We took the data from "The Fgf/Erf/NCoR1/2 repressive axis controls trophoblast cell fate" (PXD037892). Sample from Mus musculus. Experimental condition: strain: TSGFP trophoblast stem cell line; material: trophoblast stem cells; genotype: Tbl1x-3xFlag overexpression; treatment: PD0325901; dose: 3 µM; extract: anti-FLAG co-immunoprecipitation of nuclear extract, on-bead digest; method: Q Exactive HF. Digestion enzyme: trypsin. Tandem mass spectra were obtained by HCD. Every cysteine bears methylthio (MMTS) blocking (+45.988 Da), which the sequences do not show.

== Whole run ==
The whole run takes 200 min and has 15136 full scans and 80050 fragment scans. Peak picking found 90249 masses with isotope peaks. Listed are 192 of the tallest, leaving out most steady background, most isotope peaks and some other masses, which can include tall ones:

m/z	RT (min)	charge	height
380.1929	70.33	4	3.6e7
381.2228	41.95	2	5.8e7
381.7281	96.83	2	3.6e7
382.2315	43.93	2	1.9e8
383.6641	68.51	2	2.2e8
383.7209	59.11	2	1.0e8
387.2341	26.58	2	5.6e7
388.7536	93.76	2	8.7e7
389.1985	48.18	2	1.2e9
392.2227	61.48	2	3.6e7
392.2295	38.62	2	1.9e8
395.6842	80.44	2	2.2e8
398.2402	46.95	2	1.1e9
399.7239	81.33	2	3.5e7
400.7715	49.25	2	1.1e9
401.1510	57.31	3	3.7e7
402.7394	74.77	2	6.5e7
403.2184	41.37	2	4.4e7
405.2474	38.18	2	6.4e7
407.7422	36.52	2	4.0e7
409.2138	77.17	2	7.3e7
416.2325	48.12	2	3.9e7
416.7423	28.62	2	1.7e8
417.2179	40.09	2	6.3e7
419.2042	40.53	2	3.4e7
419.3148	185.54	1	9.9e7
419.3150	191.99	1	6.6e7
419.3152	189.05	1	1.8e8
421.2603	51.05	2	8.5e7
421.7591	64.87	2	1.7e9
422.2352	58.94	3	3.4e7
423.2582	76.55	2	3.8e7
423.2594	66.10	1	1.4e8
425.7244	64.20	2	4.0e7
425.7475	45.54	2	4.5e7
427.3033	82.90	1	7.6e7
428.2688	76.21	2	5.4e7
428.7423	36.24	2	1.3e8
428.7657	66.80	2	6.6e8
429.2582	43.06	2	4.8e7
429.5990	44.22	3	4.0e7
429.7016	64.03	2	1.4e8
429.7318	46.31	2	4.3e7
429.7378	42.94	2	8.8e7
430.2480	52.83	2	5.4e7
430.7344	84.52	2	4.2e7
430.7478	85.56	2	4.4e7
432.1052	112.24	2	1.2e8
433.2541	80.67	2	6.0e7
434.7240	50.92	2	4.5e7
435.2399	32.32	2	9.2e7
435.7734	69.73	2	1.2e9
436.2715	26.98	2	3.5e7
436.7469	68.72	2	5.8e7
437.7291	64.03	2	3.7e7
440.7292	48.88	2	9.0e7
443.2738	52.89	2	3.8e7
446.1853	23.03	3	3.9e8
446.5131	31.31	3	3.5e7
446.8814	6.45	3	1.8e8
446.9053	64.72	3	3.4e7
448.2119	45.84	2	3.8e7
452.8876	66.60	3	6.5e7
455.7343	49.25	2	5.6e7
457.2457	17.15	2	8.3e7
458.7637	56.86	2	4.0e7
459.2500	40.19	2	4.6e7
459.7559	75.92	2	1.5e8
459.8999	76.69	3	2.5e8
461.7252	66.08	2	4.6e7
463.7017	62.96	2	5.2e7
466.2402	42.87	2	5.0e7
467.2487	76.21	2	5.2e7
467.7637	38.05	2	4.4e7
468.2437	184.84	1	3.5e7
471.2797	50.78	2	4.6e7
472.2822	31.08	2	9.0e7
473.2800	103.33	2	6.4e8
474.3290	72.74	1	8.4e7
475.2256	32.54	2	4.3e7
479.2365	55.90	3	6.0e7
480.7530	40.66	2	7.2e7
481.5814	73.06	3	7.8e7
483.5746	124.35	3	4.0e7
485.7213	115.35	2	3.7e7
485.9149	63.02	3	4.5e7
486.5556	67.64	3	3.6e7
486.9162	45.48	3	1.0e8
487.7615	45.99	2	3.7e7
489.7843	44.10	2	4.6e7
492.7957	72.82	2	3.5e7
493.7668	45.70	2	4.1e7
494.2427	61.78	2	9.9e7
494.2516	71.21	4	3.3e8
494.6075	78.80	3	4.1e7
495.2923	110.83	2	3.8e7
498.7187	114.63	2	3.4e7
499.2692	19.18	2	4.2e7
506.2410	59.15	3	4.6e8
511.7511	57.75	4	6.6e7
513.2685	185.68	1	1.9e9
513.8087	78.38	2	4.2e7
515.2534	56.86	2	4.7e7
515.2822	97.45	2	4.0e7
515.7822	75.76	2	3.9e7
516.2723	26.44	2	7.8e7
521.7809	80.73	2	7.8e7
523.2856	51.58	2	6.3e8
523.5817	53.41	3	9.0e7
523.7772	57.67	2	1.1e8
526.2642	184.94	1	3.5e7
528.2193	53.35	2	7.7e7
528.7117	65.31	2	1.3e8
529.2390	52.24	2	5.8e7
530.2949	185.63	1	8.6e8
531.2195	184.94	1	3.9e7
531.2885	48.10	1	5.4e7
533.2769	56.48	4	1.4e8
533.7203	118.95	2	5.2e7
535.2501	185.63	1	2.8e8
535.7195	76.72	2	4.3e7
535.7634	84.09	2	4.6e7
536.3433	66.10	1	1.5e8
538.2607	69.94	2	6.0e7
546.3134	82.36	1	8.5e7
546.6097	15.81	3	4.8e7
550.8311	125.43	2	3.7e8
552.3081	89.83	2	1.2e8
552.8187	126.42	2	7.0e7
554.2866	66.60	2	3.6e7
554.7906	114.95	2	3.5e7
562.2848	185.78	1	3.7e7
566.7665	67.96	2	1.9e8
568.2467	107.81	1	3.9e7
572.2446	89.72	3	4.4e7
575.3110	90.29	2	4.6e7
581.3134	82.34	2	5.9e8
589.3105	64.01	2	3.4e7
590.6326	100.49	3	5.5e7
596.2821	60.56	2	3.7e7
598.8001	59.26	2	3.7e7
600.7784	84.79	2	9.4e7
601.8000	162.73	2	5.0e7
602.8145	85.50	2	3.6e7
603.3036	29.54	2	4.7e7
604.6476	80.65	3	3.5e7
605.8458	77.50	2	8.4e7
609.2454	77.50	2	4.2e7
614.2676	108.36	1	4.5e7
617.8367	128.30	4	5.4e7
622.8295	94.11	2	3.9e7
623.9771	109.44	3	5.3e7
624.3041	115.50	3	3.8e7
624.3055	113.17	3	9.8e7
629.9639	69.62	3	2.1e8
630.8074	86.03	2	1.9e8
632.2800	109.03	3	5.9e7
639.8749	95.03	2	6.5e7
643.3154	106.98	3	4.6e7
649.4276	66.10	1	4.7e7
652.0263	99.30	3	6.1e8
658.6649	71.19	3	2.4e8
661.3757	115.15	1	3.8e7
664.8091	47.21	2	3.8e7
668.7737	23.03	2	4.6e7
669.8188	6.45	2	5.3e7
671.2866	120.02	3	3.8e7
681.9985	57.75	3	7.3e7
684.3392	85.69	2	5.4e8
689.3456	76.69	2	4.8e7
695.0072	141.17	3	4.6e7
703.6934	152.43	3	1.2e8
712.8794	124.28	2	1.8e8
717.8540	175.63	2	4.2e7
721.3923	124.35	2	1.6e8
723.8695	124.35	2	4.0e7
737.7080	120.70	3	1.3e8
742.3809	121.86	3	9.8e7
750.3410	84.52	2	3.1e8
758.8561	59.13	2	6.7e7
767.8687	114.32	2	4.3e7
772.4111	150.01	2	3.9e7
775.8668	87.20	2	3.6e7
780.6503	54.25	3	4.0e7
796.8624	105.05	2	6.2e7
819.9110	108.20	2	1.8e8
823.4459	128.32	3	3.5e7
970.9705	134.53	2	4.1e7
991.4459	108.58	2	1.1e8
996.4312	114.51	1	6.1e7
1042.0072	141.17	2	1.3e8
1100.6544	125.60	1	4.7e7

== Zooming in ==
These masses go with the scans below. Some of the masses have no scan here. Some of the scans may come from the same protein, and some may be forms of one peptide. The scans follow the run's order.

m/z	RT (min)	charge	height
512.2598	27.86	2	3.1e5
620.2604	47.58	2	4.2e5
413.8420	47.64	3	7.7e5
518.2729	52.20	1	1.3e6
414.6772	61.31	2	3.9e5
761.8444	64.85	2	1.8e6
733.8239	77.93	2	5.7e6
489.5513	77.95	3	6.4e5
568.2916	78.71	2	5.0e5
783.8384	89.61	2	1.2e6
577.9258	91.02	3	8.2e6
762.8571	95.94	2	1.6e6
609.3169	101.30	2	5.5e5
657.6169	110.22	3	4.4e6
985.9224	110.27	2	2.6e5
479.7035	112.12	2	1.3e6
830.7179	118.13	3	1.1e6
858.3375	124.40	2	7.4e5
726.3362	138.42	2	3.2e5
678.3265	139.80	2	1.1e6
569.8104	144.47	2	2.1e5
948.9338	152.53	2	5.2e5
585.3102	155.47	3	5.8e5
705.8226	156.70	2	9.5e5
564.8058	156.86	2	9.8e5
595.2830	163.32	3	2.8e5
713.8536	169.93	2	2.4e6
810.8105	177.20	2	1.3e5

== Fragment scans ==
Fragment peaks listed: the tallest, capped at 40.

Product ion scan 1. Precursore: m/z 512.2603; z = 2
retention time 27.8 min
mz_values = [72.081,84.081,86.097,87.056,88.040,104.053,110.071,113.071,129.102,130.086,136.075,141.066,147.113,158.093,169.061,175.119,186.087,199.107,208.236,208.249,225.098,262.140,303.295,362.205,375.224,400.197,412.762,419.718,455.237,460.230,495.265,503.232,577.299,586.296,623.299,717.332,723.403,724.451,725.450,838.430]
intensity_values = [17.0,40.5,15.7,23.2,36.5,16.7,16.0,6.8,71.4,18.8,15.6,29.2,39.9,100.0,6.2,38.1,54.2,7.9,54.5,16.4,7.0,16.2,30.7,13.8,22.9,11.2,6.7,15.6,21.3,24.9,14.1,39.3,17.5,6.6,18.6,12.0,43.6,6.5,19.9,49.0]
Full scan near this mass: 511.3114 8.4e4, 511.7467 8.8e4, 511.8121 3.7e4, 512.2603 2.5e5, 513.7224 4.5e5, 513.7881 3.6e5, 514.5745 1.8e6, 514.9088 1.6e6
Identified fragments:
y1 +K: 147.113
y2 +D: 262.140
y3 +L: 375.224
y6 +GYK: 723.403
y6++: 362.205
y7 +D: 838.430
y7++: 419.718
y8++ +A: 455.237
b2 +NA: 186.087
y1-H2O: 129.102
y1-NH3: 130.086
b2-NH3: 169.061
a1: 87.056
a2: 158.093
imm(K-NH3): 84.081
imm(L/I): 86.097
imm(D): 88.040
imm(Y): 136.075
Leading candidate: NADGYKLDK
Posterior probability: 0.99

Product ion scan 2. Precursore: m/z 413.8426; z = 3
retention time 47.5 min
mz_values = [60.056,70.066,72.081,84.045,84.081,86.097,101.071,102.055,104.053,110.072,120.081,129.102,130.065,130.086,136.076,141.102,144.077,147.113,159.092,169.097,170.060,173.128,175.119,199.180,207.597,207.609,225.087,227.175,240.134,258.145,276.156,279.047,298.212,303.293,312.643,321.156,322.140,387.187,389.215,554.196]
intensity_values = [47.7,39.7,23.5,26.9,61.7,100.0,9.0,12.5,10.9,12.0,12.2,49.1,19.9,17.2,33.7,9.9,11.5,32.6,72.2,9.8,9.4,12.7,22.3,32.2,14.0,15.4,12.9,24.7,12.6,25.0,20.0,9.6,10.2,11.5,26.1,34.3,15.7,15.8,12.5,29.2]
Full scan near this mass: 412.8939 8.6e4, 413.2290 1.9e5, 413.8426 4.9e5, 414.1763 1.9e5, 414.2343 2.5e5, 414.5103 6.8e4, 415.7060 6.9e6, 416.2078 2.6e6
Identified fragments:
y1 +K: 147.113
y2 +E: 276.156
y4 +CE: 554.196
b2 +KE: 258.145
y1-H2O: 129.102
y1-NH3: 130.086
y3-H2O: 387.187
b2-H2O: 240.134
imm(E-H2O): 84.045
imm(K-NH3): 84.081
imm(Q): 101.071
imm(E): 102.055
imm(W): 159.092
Leading candidate: KENQWCEEK
Posterior probability: 0.99

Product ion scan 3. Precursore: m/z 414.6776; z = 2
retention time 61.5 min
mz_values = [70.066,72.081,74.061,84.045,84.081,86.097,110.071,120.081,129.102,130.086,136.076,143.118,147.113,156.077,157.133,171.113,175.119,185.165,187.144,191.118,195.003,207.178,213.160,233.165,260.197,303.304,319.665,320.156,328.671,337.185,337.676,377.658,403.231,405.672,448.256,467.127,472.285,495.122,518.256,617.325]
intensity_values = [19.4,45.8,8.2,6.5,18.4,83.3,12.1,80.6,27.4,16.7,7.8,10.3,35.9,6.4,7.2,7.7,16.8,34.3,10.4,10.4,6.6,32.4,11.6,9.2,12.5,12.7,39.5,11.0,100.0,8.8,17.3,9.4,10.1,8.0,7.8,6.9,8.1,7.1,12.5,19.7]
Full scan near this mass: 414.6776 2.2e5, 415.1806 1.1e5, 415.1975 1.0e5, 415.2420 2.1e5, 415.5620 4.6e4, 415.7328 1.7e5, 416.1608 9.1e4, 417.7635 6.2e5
Identified fragments: nothing assigned
Leading candidate: unknown

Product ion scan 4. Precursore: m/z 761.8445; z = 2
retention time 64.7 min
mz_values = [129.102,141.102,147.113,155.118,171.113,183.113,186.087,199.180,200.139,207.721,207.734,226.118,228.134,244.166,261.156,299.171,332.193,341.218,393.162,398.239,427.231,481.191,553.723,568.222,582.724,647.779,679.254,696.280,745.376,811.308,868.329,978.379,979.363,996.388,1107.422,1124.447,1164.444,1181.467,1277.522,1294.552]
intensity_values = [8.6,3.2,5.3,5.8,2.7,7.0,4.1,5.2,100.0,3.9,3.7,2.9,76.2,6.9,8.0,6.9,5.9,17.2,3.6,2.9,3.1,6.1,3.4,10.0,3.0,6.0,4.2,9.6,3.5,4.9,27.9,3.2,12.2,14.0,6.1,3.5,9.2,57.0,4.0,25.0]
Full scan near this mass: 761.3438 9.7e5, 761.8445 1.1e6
Identified fragments: nothing assigned
Leading candidate: none found

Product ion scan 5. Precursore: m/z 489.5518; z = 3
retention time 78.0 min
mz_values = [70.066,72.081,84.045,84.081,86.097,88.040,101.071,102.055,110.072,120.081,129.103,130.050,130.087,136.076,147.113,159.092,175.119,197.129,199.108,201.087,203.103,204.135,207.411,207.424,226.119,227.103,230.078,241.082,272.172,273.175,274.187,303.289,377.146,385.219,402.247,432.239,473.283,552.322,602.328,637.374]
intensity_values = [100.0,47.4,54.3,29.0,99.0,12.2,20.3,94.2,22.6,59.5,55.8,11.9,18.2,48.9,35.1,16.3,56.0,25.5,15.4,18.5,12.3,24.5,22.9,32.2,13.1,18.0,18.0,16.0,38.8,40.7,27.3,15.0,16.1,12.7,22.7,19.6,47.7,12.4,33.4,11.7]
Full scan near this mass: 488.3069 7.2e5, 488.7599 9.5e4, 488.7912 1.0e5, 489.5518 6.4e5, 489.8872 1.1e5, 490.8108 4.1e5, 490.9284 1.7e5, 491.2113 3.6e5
Identified fragments:
y1 +R: 175.119
y2 +V: 274.187
y3 +Q: 402.247
y4 +A: 473.283
y5 +E: 602.328
b2 +ND: 230.078
b3 +F: 377.146
y3-NH3: 385.219
imm(V): 72.081
imm(E-H2O): 84.045
imm(D): 88.040
imm(Q): 101.071
imm(E): 102.055
imm(F): 120.081
Leading candidate: NDFTEEEEAQVR
Posterior probability: 0.99

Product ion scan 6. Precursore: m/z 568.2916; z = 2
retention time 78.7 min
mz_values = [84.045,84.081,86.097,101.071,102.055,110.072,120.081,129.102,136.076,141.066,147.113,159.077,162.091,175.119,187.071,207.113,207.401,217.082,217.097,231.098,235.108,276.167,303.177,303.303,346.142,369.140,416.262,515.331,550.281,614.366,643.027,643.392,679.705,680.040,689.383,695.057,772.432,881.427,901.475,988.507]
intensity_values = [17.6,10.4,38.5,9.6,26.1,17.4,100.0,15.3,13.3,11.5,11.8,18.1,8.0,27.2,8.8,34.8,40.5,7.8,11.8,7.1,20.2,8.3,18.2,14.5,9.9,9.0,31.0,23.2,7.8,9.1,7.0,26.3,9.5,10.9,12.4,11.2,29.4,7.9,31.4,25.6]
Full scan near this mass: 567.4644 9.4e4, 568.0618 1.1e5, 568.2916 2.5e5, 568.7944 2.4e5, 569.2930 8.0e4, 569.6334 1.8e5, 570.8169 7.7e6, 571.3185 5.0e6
Identified fragments:
y1 +R: 175.119
y2 +Q: 303.177
y3 +L: 416.262
y4 +V: 515.331
y5 +Q: 643.392
y6 +E: 772.432
y7 +E: 901.475
y8 +S: 988.507
b2 +FS: 235.108
b2-H2O: 217.097
b3-H2O: 346.142
a2: 207.113
internal-SE: 217.082
imm(E-H2O): 84.045
imm(L/I): 86.097
imm(Q): 101.071
imm(E): 102.055
imm(F): 120.081
Leading candidate: FSEEQVLQR
Posterior probability: 0.99

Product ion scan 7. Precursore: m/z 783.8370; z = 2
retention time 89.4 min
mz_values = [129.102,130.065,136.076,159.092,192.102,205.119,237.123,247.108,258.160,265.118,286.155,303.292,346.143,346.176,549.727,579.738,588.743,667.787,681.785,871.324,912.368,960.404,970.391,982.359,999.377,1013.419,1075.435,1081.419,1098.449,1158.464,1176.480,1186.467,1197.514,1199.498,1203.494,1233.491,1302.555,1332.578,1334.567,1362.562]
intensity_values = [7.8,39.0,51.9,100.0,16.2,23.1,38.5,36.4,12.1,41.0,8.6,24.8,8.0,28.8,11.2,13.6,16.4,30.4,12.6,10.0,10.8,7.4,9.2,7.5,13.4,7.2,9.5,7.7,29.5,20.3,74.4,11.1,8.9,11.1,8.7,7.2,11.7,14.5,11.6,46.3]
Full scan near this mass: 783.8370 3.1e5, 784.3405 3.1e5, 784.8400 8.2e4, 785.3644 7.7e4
Identified fragments:
y2 +VS: 205.119
y9: 1075.435
y10 +Q: 1203.494
y11 +V: 1302.555
b2 +YT: 265.118
b8: 960.404
b10 +SE: 1176.480
b10++: 588.743
b11 +W: 1362.562
b11++: 681.785
y10-NH3: 1186.467
b2-H2O: 247.108
b3-H2O: 346.176
b10-H2O: 1158.464
b10-H2O++: 579.738
a2: 237.123
a11: 1334.567
internal-WV-CO: 258.160
internal-WV: 286.155
imm(Y): 136.076
imm(W): 159.092
Leading candidate: YTVQDESHSEWVS
Posterior probability: 0.99

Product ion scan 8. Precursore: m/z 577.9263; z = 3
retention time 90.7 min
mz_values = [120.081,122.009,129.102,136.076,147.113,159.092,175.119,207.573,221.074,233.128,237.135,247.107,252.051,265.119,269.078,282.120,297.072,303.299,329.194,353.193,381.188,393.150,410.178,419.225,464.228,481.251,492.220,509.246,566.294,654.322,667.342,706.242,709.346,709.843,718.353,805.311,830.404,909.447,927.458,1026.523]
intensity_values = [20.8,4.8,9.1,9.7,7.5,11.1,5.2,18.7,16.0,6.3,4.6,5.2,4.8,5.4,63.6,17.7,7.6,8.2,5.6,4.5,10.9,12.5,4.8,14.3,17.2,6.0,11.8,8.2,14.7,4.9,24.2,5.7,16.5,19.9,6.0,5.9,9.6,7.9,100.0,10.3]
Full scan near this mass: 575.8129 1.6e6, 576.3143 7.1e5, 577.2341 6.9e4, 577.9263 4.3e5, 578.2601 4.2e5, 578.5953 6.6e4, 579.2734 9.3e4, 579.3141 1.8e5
Identified fragments: nothing assigned
Leading candidate: none found

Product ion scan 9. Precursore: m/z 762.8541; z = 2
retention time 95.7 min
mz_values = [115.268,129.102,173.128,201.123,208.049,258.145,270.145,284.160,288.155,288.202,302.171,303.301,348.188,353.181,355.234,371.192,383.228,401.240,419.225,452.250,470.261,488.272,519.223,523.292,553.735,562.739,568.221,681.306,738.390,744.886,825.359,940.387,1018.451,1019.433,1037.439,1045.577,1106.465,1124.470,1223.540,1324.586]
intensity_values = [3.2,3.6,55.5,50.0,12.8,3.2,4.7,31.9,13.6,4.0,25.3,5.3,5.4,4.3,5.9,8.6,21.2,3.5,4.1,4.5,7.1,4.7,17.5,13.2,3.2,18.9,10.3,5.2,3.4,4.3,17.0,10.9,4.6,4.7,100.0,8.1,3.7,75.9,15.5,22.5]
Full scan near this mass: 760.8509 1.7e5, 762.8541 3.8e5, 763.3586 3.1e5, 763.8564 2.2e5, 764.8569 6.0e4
Identified fragments:
y4: 348.188
y5 +A: 419.225
y6 +C: 568.221
y7 +L: 681.306
y9 +GS: 825.359
y10 +D: 940.387
y11 +P: 1037.439
y11++: 519.223
y12 +S: 1124.470
y12++: 562.739
y13 +V: 1223.540
y14 +T: 1324.586
b2 +TV: 201.123
b3 +T: 302.171
b4 +V: 401.240
b5 +S: 488.272
y1-H2O: 129.102
y11-H2O: 1019.433
y12-H2O++: 553.735
b3-H2O: 284.160
b4-H2O: 383.228
b5-H2O: 470.261
a2: 173.128
internal-GSL: 258.145
internal-TVS-H2O: 270.145
internal-TVS: 288.155
Leading candidate: TVTVSPDGSLCASGGK
Posterior probability: 0.99

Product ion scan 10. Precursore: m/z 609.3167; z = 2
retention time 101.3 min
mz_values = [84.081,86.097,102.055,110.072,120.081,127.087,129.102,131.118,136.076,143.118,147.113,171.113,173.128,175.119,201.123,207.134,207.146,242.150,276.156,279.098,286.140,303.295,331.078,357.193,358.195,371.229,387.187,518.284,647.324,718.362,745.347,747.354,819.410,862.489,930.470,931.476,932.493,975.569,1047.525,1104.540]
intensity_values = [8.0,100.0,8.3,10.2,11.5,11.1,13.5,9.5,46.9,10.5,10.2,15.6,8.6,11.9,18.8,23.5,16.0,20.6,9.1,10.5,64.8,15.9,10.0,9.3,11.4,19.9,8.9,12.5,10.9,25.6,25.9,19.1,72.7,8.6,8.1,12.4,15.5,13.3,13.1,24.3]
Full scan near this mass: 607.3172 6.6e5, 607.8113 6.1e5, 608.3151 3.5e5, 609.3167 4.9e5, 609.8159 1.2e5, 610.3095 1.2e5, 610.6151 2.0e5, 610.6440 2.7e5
Identified fragments:
y1 +K: 147.113
y2 +E: 276.156
y4 +LE: 518.284
y5 +E: 647.324
y6 +A: 718.362
y7 +T: 819.410
y8 +I: 932.493
y9 +D: 1047.525
y10 +G: 1104.540
b2 +LG: 171.113
b3 +D: 286.140
y1-H2O: 129.102
y3-H2O: 387.187
a2: 143.118
imm(K-NH3): 84.081
imm(L/I): 86.097
imm(E): 102.055
Leading candidate: LGDITAELEEK
Posterior probability: 0.99

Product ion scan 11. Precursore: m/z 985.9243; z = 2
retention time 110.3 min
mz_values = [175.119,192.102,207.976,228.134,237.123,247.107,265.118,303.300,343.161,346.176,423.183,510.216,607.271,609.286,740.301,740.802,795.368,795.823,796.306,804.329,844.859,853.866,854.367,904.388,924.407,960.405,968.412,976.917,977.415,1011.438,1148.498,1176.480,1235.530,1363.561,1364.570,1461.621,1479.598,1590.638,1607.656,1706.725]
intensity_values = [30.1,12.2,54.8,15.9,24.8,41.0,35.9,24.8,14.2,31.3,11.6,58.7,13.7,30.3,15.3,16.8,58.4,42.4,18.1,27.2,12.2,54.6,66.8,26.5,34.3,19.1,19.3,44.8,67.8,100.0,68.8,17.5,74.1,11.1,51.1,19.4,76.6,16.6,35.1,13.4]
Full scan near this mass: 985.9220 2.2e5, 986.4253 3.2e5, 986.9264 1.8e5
Compared with scan 7, this peptide measures about 404.17 Da heavier. Shared peaks include that scan's b2, b8 and b10. Shifted by that mass: scan 7's y2 to 609.286 (y5 here), y9 to 1479.598 (y12 here), y10 to 1607.656 (y13 here), y11 to 1706.725 (y14 here).
Identified fragments:
y1 +R: 175.119
y3 +CV: 423.183
y4 +S: 510.216
y5 +V: 609.286
y6 +W: 795.368
y7 +E: 924.407
y8 +S: 1011.438
y9 +H: 1148.498
y10 +S: 1235.530
y11 +E: 1364.570
y12 +D: 1479.598
y12++: 740.301
y13 +Q: 1607.656
y13++: 804.329
y14 +V: 1706.725
y14++: 853.866
y15++ +T: 904.388
b2 +YT: 265.118
b5 +VQD: 607.271
b8 +ESH: 960.405
b10 +SE: 1176.480
b12 +WV: 1461.621
y13-NH3: 1590.638
y13-NH3++: 795.823
y14-H2O++: 844.859
b2-H2O: 247.107
b3-H2O: 346.176
a2: 237.123
precursor-H2O++: 976.917
precursor-NH3++: 977.415
internal-VQ: 228.134
internal-VQD: 343.161
y12++ isotope: 740.802
y14++ isotope: 854.367
Leading candidate: YTVQDESHSEWVSCVR
Posterior probability: 0.99

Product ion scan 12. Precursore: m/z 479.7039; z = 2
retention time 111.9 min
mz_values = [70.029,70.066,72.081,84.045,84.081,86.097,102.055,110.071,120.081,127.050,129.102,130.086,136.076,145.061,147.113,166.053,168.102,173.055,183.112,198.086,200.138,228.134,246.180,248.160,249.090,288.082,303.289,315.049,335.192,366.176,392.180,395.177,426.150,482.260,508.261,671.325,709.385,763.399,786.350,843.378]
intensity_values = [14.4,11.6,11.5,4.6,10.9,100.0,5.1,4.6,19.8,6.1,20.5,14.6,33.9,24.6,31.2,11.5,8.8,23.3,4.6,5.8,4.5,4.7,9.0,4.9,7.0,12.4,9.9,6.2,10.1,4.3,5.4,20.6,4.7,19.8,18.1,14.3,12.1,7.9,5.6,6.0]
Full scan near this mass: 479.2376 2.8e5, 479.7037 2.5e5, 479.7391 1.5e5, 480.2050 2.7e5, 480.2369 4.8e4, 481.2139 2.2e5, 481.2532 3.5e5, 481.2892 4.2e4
Identified fragments:
y1 +K: 147.113
y2 +V: 246.180
y3 +C: 395.177
y4 +L: 508.261
y5 +Y: 671.325
y6 +D: 786.350
y7 +G: 843.378
b2 +N(deam)G: 173.055
b3 +D: 288.082
y1-H2O: 129.102
y1-NH3: 130.086
a2: 145.061
internal-DYL: 392.180
internal-YLC: 426.150
imm(V): 72.081
imm(K-NH3): 84.081
imm(L/I): 86.097
imm(Y): 136.076
Leading candidate: N(deam)GDYLCVK
Posterior probability: 0.98

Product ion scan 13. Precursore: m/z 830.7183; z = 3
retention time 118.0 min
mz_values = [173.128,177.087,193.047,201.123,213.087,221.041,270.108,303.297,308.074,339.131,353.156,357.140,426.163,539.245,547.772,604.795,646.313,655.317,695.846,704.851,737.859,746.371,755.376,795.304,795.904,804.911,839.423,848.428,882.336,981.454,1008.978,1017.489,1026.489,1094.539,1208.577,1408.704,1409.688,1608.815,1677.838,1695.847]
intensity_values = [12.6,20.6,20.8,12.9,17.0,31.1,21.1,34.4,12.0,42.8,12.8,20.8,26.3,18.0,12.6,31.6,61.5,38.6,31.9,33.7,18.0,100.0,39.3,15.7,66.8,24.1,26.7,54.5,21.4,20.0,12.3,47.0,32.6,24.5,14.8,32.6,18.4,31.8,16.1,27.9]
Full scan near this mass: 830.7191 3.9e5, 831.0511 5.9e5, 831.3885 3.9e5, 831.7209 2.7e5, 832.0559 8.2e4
Identified fragments:
y2 +AS: 177.087
y8: 795.304
y9 +S: 882.336
b3 +TNH: 353.156
b9: 981.454
b10 +L: 1094.539
b10++: 547.772
b11 +N: 1208.577
b11++: 604.795
b12++ +T: 655.317
b13 +V: 1408.704
b13++: 704.851
b14++ +T: 755.376
b15 +V: 1608.815
b15++: 804.911
b16 +S: 1695.847
b16++: 848.428
b20++: 1026.489
y3-H2O: 308.074
b12-H2O++: 646.313
b13-H2O++: 695.846
b14-H2O++: 746.371
b15-H2O++: 795.904
b16-H2O: 1677.838
b16-H2O++: 839.423
b20-H2O++: 1017.489
internal-TV-CO: 173.128
internal-CA-CO: 193.047
internal-TV: 201.123
internal-PD: 213.087
internal-CA: 221.041
internal-PDG: 270.108
internal-SPDG: 357.140
Leading candidate: TNHIGHTGYLNTVTVSPDGSLCAS
Posterior probability: 0.90

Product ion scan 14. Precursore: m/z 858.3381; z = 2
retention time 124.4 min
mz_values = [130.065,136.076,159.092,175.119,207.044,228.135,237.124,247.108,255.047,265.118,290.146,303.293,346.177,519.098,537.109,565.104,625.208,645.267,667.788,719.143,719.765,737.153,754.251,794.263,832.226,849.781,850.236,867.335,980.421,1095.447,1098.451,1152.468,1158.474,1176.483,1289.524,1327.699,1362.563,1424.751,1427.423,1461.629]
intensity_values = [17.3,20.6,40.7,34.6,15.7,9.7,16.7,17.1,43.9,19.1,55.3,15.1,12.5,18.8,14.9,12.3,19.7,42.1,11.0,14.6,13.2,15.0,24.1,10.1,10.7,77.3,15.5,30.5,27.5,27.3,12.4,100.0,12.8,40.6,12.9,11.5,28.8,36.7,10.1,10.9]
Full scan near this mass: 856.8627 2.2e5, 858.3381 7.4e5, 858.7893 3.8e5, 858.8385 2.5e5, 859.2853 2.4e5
Relative to scan 7, the neutral mass is about 149.00 Da heavier. Recurring here: scan 7's b2, b10 and b11.
Identified fragments:
y2 +SC: 255.047
b2 +YT: 265.118
b10: 1176.483
b11 +W: 1362.563
b12 +V: 1461.629
b2-H2O: 247.108
b3-H2O: 346.177
b10-H2O: 1158.474
a2: 237.124
imm(Y): 136.076
imm(W): 159.092
Leading candidate: YTVQDESHSEWVSC
Posterior probability: 0.90

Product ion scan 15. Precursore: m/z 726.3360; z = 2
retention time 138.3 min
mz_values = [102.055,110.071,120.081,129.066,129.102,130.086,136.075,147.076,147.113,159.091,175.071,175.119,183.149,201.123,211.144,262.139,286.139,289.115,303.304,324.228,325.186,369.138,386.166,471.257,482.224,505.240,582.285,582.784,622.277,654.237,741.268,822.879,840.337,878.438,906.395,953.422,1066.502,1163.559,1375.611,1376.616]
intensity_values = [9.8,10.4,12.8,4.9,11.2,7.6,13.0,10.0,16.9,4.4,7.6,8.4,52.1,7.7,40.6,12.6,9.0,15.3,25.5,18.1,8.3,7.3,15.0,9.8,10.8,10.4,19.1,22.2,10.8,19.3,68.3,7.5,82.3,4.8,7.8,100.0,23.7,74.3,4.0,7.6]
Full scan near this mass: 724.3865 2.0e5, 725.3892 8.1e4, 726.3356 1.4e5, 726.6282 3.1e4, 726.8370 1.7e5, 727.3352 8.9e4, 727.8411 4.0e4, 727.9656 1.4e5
Identified fragments:
y1 +K: 147.113
y2 +D: 262.139
y4 +GW: 505.240
y5 +C: 654.237
y6 +S: 741.268
y7 +V: 840.337
y8 +I: 953.422
y9 +I: 1066.502
y10 +P: 1163.559
y10++: 582.285
b2 +SS: 175.071
b3 +N: 289.115
b4 +P: 386.166
y1-H2O: 129.102
y1-NH3: 130.086
b4-NH3: 369.138
b5-NH3: 482.224
a2: 147.076
internal-PI-CO: 183.149
internal-PI: 211.144
internal-PII: 324.228
internal-NPI: 325.186
imm(W): 159.091
y10++ isotope: 582.784
Leading candidate: SSNPIIVSCGWDK
Posterior probability: 0.99

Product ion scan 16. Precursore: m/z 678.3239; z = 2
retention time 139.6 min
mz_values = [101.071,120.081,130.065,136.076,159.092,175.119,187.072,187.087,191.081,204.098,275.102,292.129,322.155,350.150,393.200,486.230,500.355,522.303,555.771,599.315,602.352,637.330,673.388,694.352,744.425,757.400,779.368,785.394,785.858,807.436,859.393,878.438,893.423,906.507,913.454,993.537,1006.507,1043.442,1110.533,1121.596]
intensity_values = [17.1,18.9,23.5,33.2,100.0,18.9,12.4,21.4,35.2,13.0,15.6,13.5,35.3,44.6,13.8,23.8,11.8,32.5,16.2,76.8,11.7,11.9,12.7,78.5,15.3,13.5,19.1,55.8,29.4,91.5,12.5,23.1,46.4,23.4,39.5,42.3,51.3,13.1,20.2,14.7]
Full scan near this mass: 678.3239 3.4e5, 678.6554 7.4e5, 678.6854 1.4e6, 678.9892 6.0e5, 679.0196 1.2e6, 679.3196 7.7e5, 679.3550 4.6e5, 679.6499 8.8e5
Identified fragments:
y6: 602.352
y7 +A: 673.388
y8 +A: 744.425
y9 +C: 893.423
y10 +L: 1006.507
b2 +YW: 350.150
a2: 322.155
imm(Y): 136.076
imm(W): 159.092
Leading candidate: YWLCAATGPSIK
Posterior probability: 0.90
Another precursor seems to contribute: RAEEIWQQSVIGDYLAR, charge 3, m/z 678.68; its peaks: y1 175.119, b4 486.230, y4 522.303, b5 599.315, y5 637.330, y6 694.352, b6 785.394, y7 807.436, y8 906.507, b7 913.454, y9 993.537, y10 1121.596

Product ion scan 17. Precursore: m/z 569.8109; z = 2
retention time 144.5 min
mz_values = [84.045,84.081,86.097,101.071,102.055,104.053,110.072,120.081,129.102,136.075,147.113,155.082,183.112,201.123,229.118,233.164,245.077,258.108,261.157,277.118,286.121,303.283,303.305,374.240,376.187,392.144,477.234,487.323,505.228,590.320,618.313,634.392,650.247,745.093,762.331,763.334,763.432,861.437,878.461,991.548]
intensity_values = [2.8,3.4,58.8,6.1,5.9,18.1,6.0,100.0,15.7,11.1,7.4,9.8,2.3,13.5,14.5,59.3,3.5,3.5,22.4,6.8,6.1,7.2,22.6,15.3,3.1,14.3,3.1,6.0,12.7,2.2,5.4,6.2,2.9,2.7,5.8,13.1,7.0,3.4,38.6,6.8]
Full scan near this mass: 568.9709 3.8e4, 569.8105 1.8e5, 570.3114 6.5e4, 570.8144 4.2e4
Identified fragments:
y1 +K: 147.113
y3 +LN: 374.240
y4 +L: 487.323
y5 +F: 634.392
y6 +E: 763.432
y8 +LD: 991.548
b2 +FL: 261.157
b3 +D: 376.187
b4 +E: 505.228
b7 +FLL: 878.461
y1-H2O: 129.102
y7-NH3: 861.437
a2: 233.164
a4: 477.234
internal-LD-CO: 201.123
internal-LD: 229.118
internal-DE: 245.077
internal-EF: 277.118
internal-DEF: 392.144
imm(E-H2O): 84.045
imm(K-NH3): 84.081
imm(L/I): 86.097
imm(E): 102.055
imm(F): 120.081
Leading candidate: FLDEFLLNK
Posterior probability: 0.99

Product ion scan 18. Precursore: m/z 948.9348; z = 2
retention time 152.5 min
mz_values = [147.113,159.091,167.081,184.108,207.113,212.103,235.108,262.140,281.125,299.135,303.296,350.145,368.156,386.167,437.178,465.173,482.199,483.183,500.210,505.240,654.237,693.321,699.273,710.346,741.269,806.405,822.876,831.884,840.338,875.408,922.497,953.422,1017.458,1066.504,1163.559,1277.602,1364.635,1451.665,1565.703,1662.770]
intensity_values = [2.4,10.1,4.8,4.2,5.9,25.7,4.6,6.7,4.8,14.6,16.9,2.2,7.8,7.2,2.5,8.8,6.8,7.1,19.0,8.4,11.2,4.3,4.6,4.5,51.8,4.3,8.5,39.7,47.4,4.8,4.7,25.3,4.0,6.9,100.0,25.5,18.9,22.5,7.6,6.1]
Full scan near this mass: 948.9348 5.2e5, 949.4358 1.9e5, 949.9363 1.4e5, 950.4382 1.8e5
Against scan 15, this peptide measures about 445.20 Da heavier. Recurring here: scan 15's y2, y4, y5, y6, y7, y8, y9 and y10.
Identified fragments:
y1 +K: 147.113
y2 +D: 262.140
y4 +GW: 505.240
y5 +C: 654.237
y6 +S: 741.269
y7 +V: 840.338
y8 +I: 953.422
y9 +I: 1066.504
y10 +P: 1163.559
y11 +N: 1277.602
y12 +S: 1364.635
y13 +S: 1451.665
y14 +N: 1565.703
y15 +P: 1662.770
y15++: 831.884
y16++ +S: 875.408
b2 +FS: 235.108
y15-H2O++: 822.876
a2: 207.113
internal-PN-CO: 184.108
internal-PN: 212.103
internal-SPN-H2O: 281.125
internal-SPN: 299.135
internal-SPNS: 386.167
internal-PNSSN: 500.210
imm(W): 159.091
Leading candidate: FSPNSSNPIIVSCGWDK
Posterior probability: 0.99

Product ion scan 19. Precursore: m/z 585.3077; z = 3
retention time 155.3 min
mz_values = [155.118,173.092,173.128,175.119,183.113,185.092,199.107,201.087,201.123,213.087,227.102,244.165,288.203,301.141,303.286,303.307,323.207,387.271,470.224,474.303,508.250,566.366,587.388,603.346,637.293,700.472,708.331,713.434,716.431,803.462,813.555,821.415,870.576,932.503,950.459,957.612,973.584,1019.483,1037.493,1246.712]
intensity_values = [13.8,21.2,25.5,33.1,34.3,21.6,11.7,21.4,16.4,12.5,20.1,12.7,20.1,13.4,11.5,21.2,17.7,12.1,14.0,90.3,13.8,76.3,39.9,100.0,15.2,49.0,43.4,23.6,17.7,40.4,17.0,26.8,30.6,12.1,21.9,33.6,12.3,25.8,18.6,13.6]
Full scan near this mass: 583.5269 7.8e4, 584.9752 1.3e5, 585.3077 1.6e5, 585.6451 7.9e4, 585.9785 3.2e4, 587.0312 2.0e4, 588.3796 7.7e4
Identified fragments: nothing assigned
Leading candidate: unknown

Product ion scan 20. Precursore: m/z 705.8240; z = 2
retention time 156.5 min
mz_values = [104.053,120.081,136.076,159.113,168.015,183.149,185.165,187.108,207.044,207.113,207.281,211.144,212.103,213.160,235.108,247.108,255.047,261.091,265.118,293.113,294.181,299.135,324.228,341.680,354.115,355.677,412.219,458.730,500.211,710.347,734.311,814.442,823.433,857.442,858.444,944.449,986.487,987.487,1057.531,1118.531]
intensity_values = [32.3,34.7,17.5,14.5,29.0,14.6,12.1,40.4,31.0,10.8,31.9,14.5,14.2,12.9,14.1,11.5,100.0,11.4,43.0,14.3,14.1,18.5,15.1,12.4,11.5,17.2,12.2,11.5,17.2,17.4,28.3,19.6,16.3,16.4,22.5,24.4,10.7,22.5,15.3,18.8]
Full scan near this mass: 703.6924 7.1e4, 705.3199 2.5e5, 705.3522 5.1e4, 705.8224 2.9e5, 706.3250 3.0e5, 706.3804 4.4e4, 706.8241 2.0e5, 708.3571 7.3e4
Compared with scan 18, the neutral mass is about 486.22 Da lighter. Recurring here: that scan's b2. Shifted by that mass: that scan's y5 to 168.015 (y1 here), y6 to 255.047 (y2 here), y7 to 354.115 (y3 here).
Identified fragments:
y1 +C: 168.015
y2 +S: 255.047
y3 +V: 354.115
b2 +FS: 235.108
b7: 734.311
b9 +PI: 944.449
b10 +I: 1057.531
a2: 207.113
internal-SPN: 299.135
internal-PII: 324.228
internal-SNPI: 412.219
internal-PNSSN: 500.211
imm(F): 120.081
Leading candidate: FSPNSSNPIIVSC
Posterior probability: 0.99

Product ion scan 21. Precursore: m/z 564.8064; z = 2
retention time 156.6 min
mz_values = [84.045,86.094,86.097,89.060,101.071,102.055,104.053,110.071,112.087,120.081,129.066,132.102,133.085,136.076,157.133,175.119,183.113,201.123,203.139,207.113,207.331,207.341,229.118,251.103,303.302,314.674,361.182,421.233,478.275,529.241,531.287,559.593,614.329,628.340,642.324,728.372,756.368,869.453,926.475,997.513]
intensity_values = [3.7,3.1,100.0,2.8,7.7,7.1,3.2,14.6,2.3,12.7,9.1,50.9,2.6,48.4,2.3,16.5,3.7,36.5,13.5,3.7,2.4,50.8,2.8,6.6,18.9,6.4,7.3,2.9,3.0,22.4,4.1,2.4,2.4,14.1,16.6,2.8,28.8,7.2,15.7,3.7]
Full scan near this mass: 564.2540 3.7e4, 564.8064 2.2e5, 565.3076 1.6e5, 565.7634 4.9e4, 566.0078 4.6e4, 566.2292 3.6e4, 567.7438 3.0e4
Identified fragments:
y1 +L: 132.102
y2 +A: 203.139
b4: 529.241
b5 +I: 642.324
b6 +N: 756.368
b7 +I: 869.453
b8 +G: 926.475
b9 +A: 997.513
a2: 251.103
a5: 614.329
a6: 728.372
internal-GA-CO: 101.071
internal-GA: 129.066
internal-IHIN: 478.275
imm(L/I): 86.097
imm(H): 110.071
imm(Y): 136.076
Leading candidate: DYIHINIGAL
Posterior probability: 0.99

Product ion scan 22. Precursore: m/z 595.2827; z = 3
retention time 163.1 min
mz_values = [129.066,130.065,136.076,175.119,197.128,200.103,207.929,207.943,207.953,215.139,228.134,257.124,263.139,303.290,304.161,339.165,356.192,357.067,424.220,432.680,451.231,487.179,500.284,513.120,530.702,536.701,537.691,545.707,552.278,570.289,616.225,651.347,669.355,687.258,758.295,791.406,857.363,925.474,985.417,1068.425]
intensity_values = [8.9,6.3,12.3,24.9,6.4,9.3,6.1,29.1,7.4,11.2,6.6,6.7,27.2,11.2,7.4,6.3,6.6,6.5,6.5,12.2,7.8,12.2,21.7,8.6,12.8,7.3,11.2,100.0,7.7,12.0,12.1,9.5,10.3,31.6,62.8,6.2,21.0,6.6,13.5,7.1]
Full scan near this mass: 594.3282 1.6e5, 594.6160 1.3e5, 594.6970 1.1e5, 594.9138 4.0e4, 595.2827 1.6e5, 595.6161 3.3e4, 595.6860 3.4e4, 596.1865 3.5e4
Identified fragments:
y1 +R: 175.119
y3 +YC: 487.179
y4 +E: 616.225
y5 +A: 687.258
y6 +A: 758.295
y7 +V: 857.363
y8 +Q: 985.417
b5: 570.289
b6 +V: 669.355
b8 +QQ: 925.474
b4-H2O: 424.220
b5-H2O: 552.278
b6-H2O: 651.347
a2: 215.139
internal-AQ: 200.103
internal-QV: 228.134
internal-QQ: 257.124
internal-QQV: 356.192
imm(Y): 136.076
Leading candidate: ELAQQVQQVAAEYCR selected as M+2
Posterior probability: 0.99

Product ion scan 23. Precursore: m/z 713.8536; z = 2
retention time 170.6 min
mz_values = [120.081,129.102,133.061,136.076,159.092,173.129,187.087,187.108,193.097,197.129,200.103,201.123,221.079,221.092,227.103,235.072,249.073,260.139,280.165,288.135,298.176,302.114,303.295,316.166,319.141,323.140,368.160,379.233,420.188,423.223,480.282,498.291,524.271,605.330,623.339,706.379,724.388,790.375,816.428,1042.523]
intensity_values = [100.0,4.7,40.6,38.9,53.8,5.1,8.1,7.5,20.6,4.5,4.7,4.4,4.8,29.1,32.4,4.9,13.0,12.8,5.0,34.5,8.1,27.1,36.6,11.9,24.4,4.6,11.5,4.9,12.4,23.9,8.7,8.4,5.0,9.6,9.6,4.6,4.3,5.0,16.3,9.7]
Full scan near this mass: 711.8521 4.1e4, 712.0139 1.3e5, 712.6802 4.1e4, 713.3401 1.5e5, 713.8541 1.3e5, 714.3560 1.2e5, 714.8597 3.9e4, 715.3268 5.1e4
Identified fragments: nothing assigned
Leading candidate: not identified

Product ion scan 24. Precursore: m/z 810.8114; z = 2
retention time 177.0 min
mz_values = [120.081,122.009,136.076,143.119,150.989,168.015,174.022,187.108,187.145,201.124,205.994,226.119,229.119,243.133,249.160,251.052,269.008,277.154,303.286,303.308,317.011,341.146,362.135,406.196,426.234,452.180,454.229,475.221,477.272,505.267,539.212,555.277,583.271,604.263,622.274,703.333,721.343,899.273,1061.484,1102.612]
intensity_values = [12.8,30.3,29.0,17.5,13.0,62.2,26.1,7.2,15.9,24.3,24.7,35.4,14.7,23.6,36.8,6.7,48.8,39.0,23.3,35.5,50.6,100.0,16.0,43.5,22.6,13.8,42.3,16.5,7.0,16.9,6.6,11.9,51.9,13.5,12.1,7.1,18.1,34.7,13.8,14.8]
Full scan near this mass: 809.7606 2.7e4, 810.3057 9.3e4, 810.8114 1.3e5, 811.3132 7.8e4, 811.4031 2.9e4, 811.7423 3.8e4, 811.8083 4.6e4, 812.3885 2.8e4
Identified fragments: nothing assigned
Leading candidate: no confident match

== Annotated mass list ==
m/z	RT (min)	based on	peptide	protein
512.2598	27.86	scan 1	NADGYKLDK	Eif3b
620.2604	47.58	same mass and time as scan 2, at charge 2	KENQWCEEK	Skp1
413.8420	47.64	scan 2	KENQWCEEK	Skp1
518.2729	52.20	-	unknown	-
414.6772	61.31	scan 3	unknown	-
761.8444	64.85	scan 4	unknown	-
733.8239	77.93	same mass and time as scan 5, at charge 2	NDFTEEEEAQVR	Skp1
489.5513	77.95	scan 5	NDFTEEEEAQVR	Skp1
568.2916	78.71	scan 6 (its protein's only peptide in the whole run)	FSEEQVLQR	Mtbp (rests on one peptide)
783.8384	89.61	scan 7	YTVQDESHSEWVS	Rack1
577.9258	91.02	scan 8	unknown	-
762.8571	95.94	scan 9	TVTVSPDGSLCASGGK	Rack1
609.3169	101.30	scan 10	LGDITAELEEK	Stap2
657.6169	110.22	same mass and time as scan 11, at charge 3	YTVQDESHSEWVSCVR	Rack1
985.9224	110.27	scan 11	YTVQDESHSEWVSCVR	Rack1
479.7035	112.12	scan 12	N(deam)GDYLCVK	Eif3b
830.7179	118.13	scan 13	TNHIGHTGYLNTVTVSPDGSLCAS	Rack1
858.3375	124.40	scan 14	YTVQDESHSEWVSC	Rack1
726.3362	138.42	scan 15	SSNPIIVSCGWDK	Rack1
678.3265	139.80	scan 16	YWLCAATGPSIK	Rack1
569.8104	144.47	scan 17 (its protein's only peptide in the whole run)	FLDEFLLNK	Myo9b (rests on one peptide)
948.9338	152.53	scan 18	FSPNSSNPIIVSCGWDK	Rack1
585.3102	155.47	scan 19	unknown	-
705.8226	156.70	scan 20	FSPNSSNPIIVSC	Rack1
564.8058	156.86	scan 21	DYIHINIGAL	Ddx5
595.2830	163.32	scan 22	ELAQQVQQVAAEYCR selected as M+2	Ddx5
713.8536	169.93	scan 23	unknown	-
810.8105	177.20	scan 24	unknown	-

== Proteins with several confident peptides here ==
- Scans 1 and 12: 2 peptides of Eukaryotic translation initiation factor 3 subunit B (Eif3b, Q8JZQ9). These scans cover residues 238-246 and 511-518 of its 803 residues.
- Scans 2 and 5: 2 peptides of S-phase kinase-associated protein 1 (Skp1, Q9WTX5). These scans cover residues 143-163 of its 163 residues.
- Scans 7, 9, 11, 13, 14, 15, 16, 18 and 20: 9 peptides of Small ribosomal subunit protein RACK1 (Rack1, P68040). These scans cover residues 140-172, 186-212 and 246-257 of its 317 residues.
- Scans 21 and 22: 2 peptides of Probable ATP-dependent RNA helicase DDX5 (Ddx5, Q61656). These scans cover residues 178-192 and 296-305 of its 614 residues.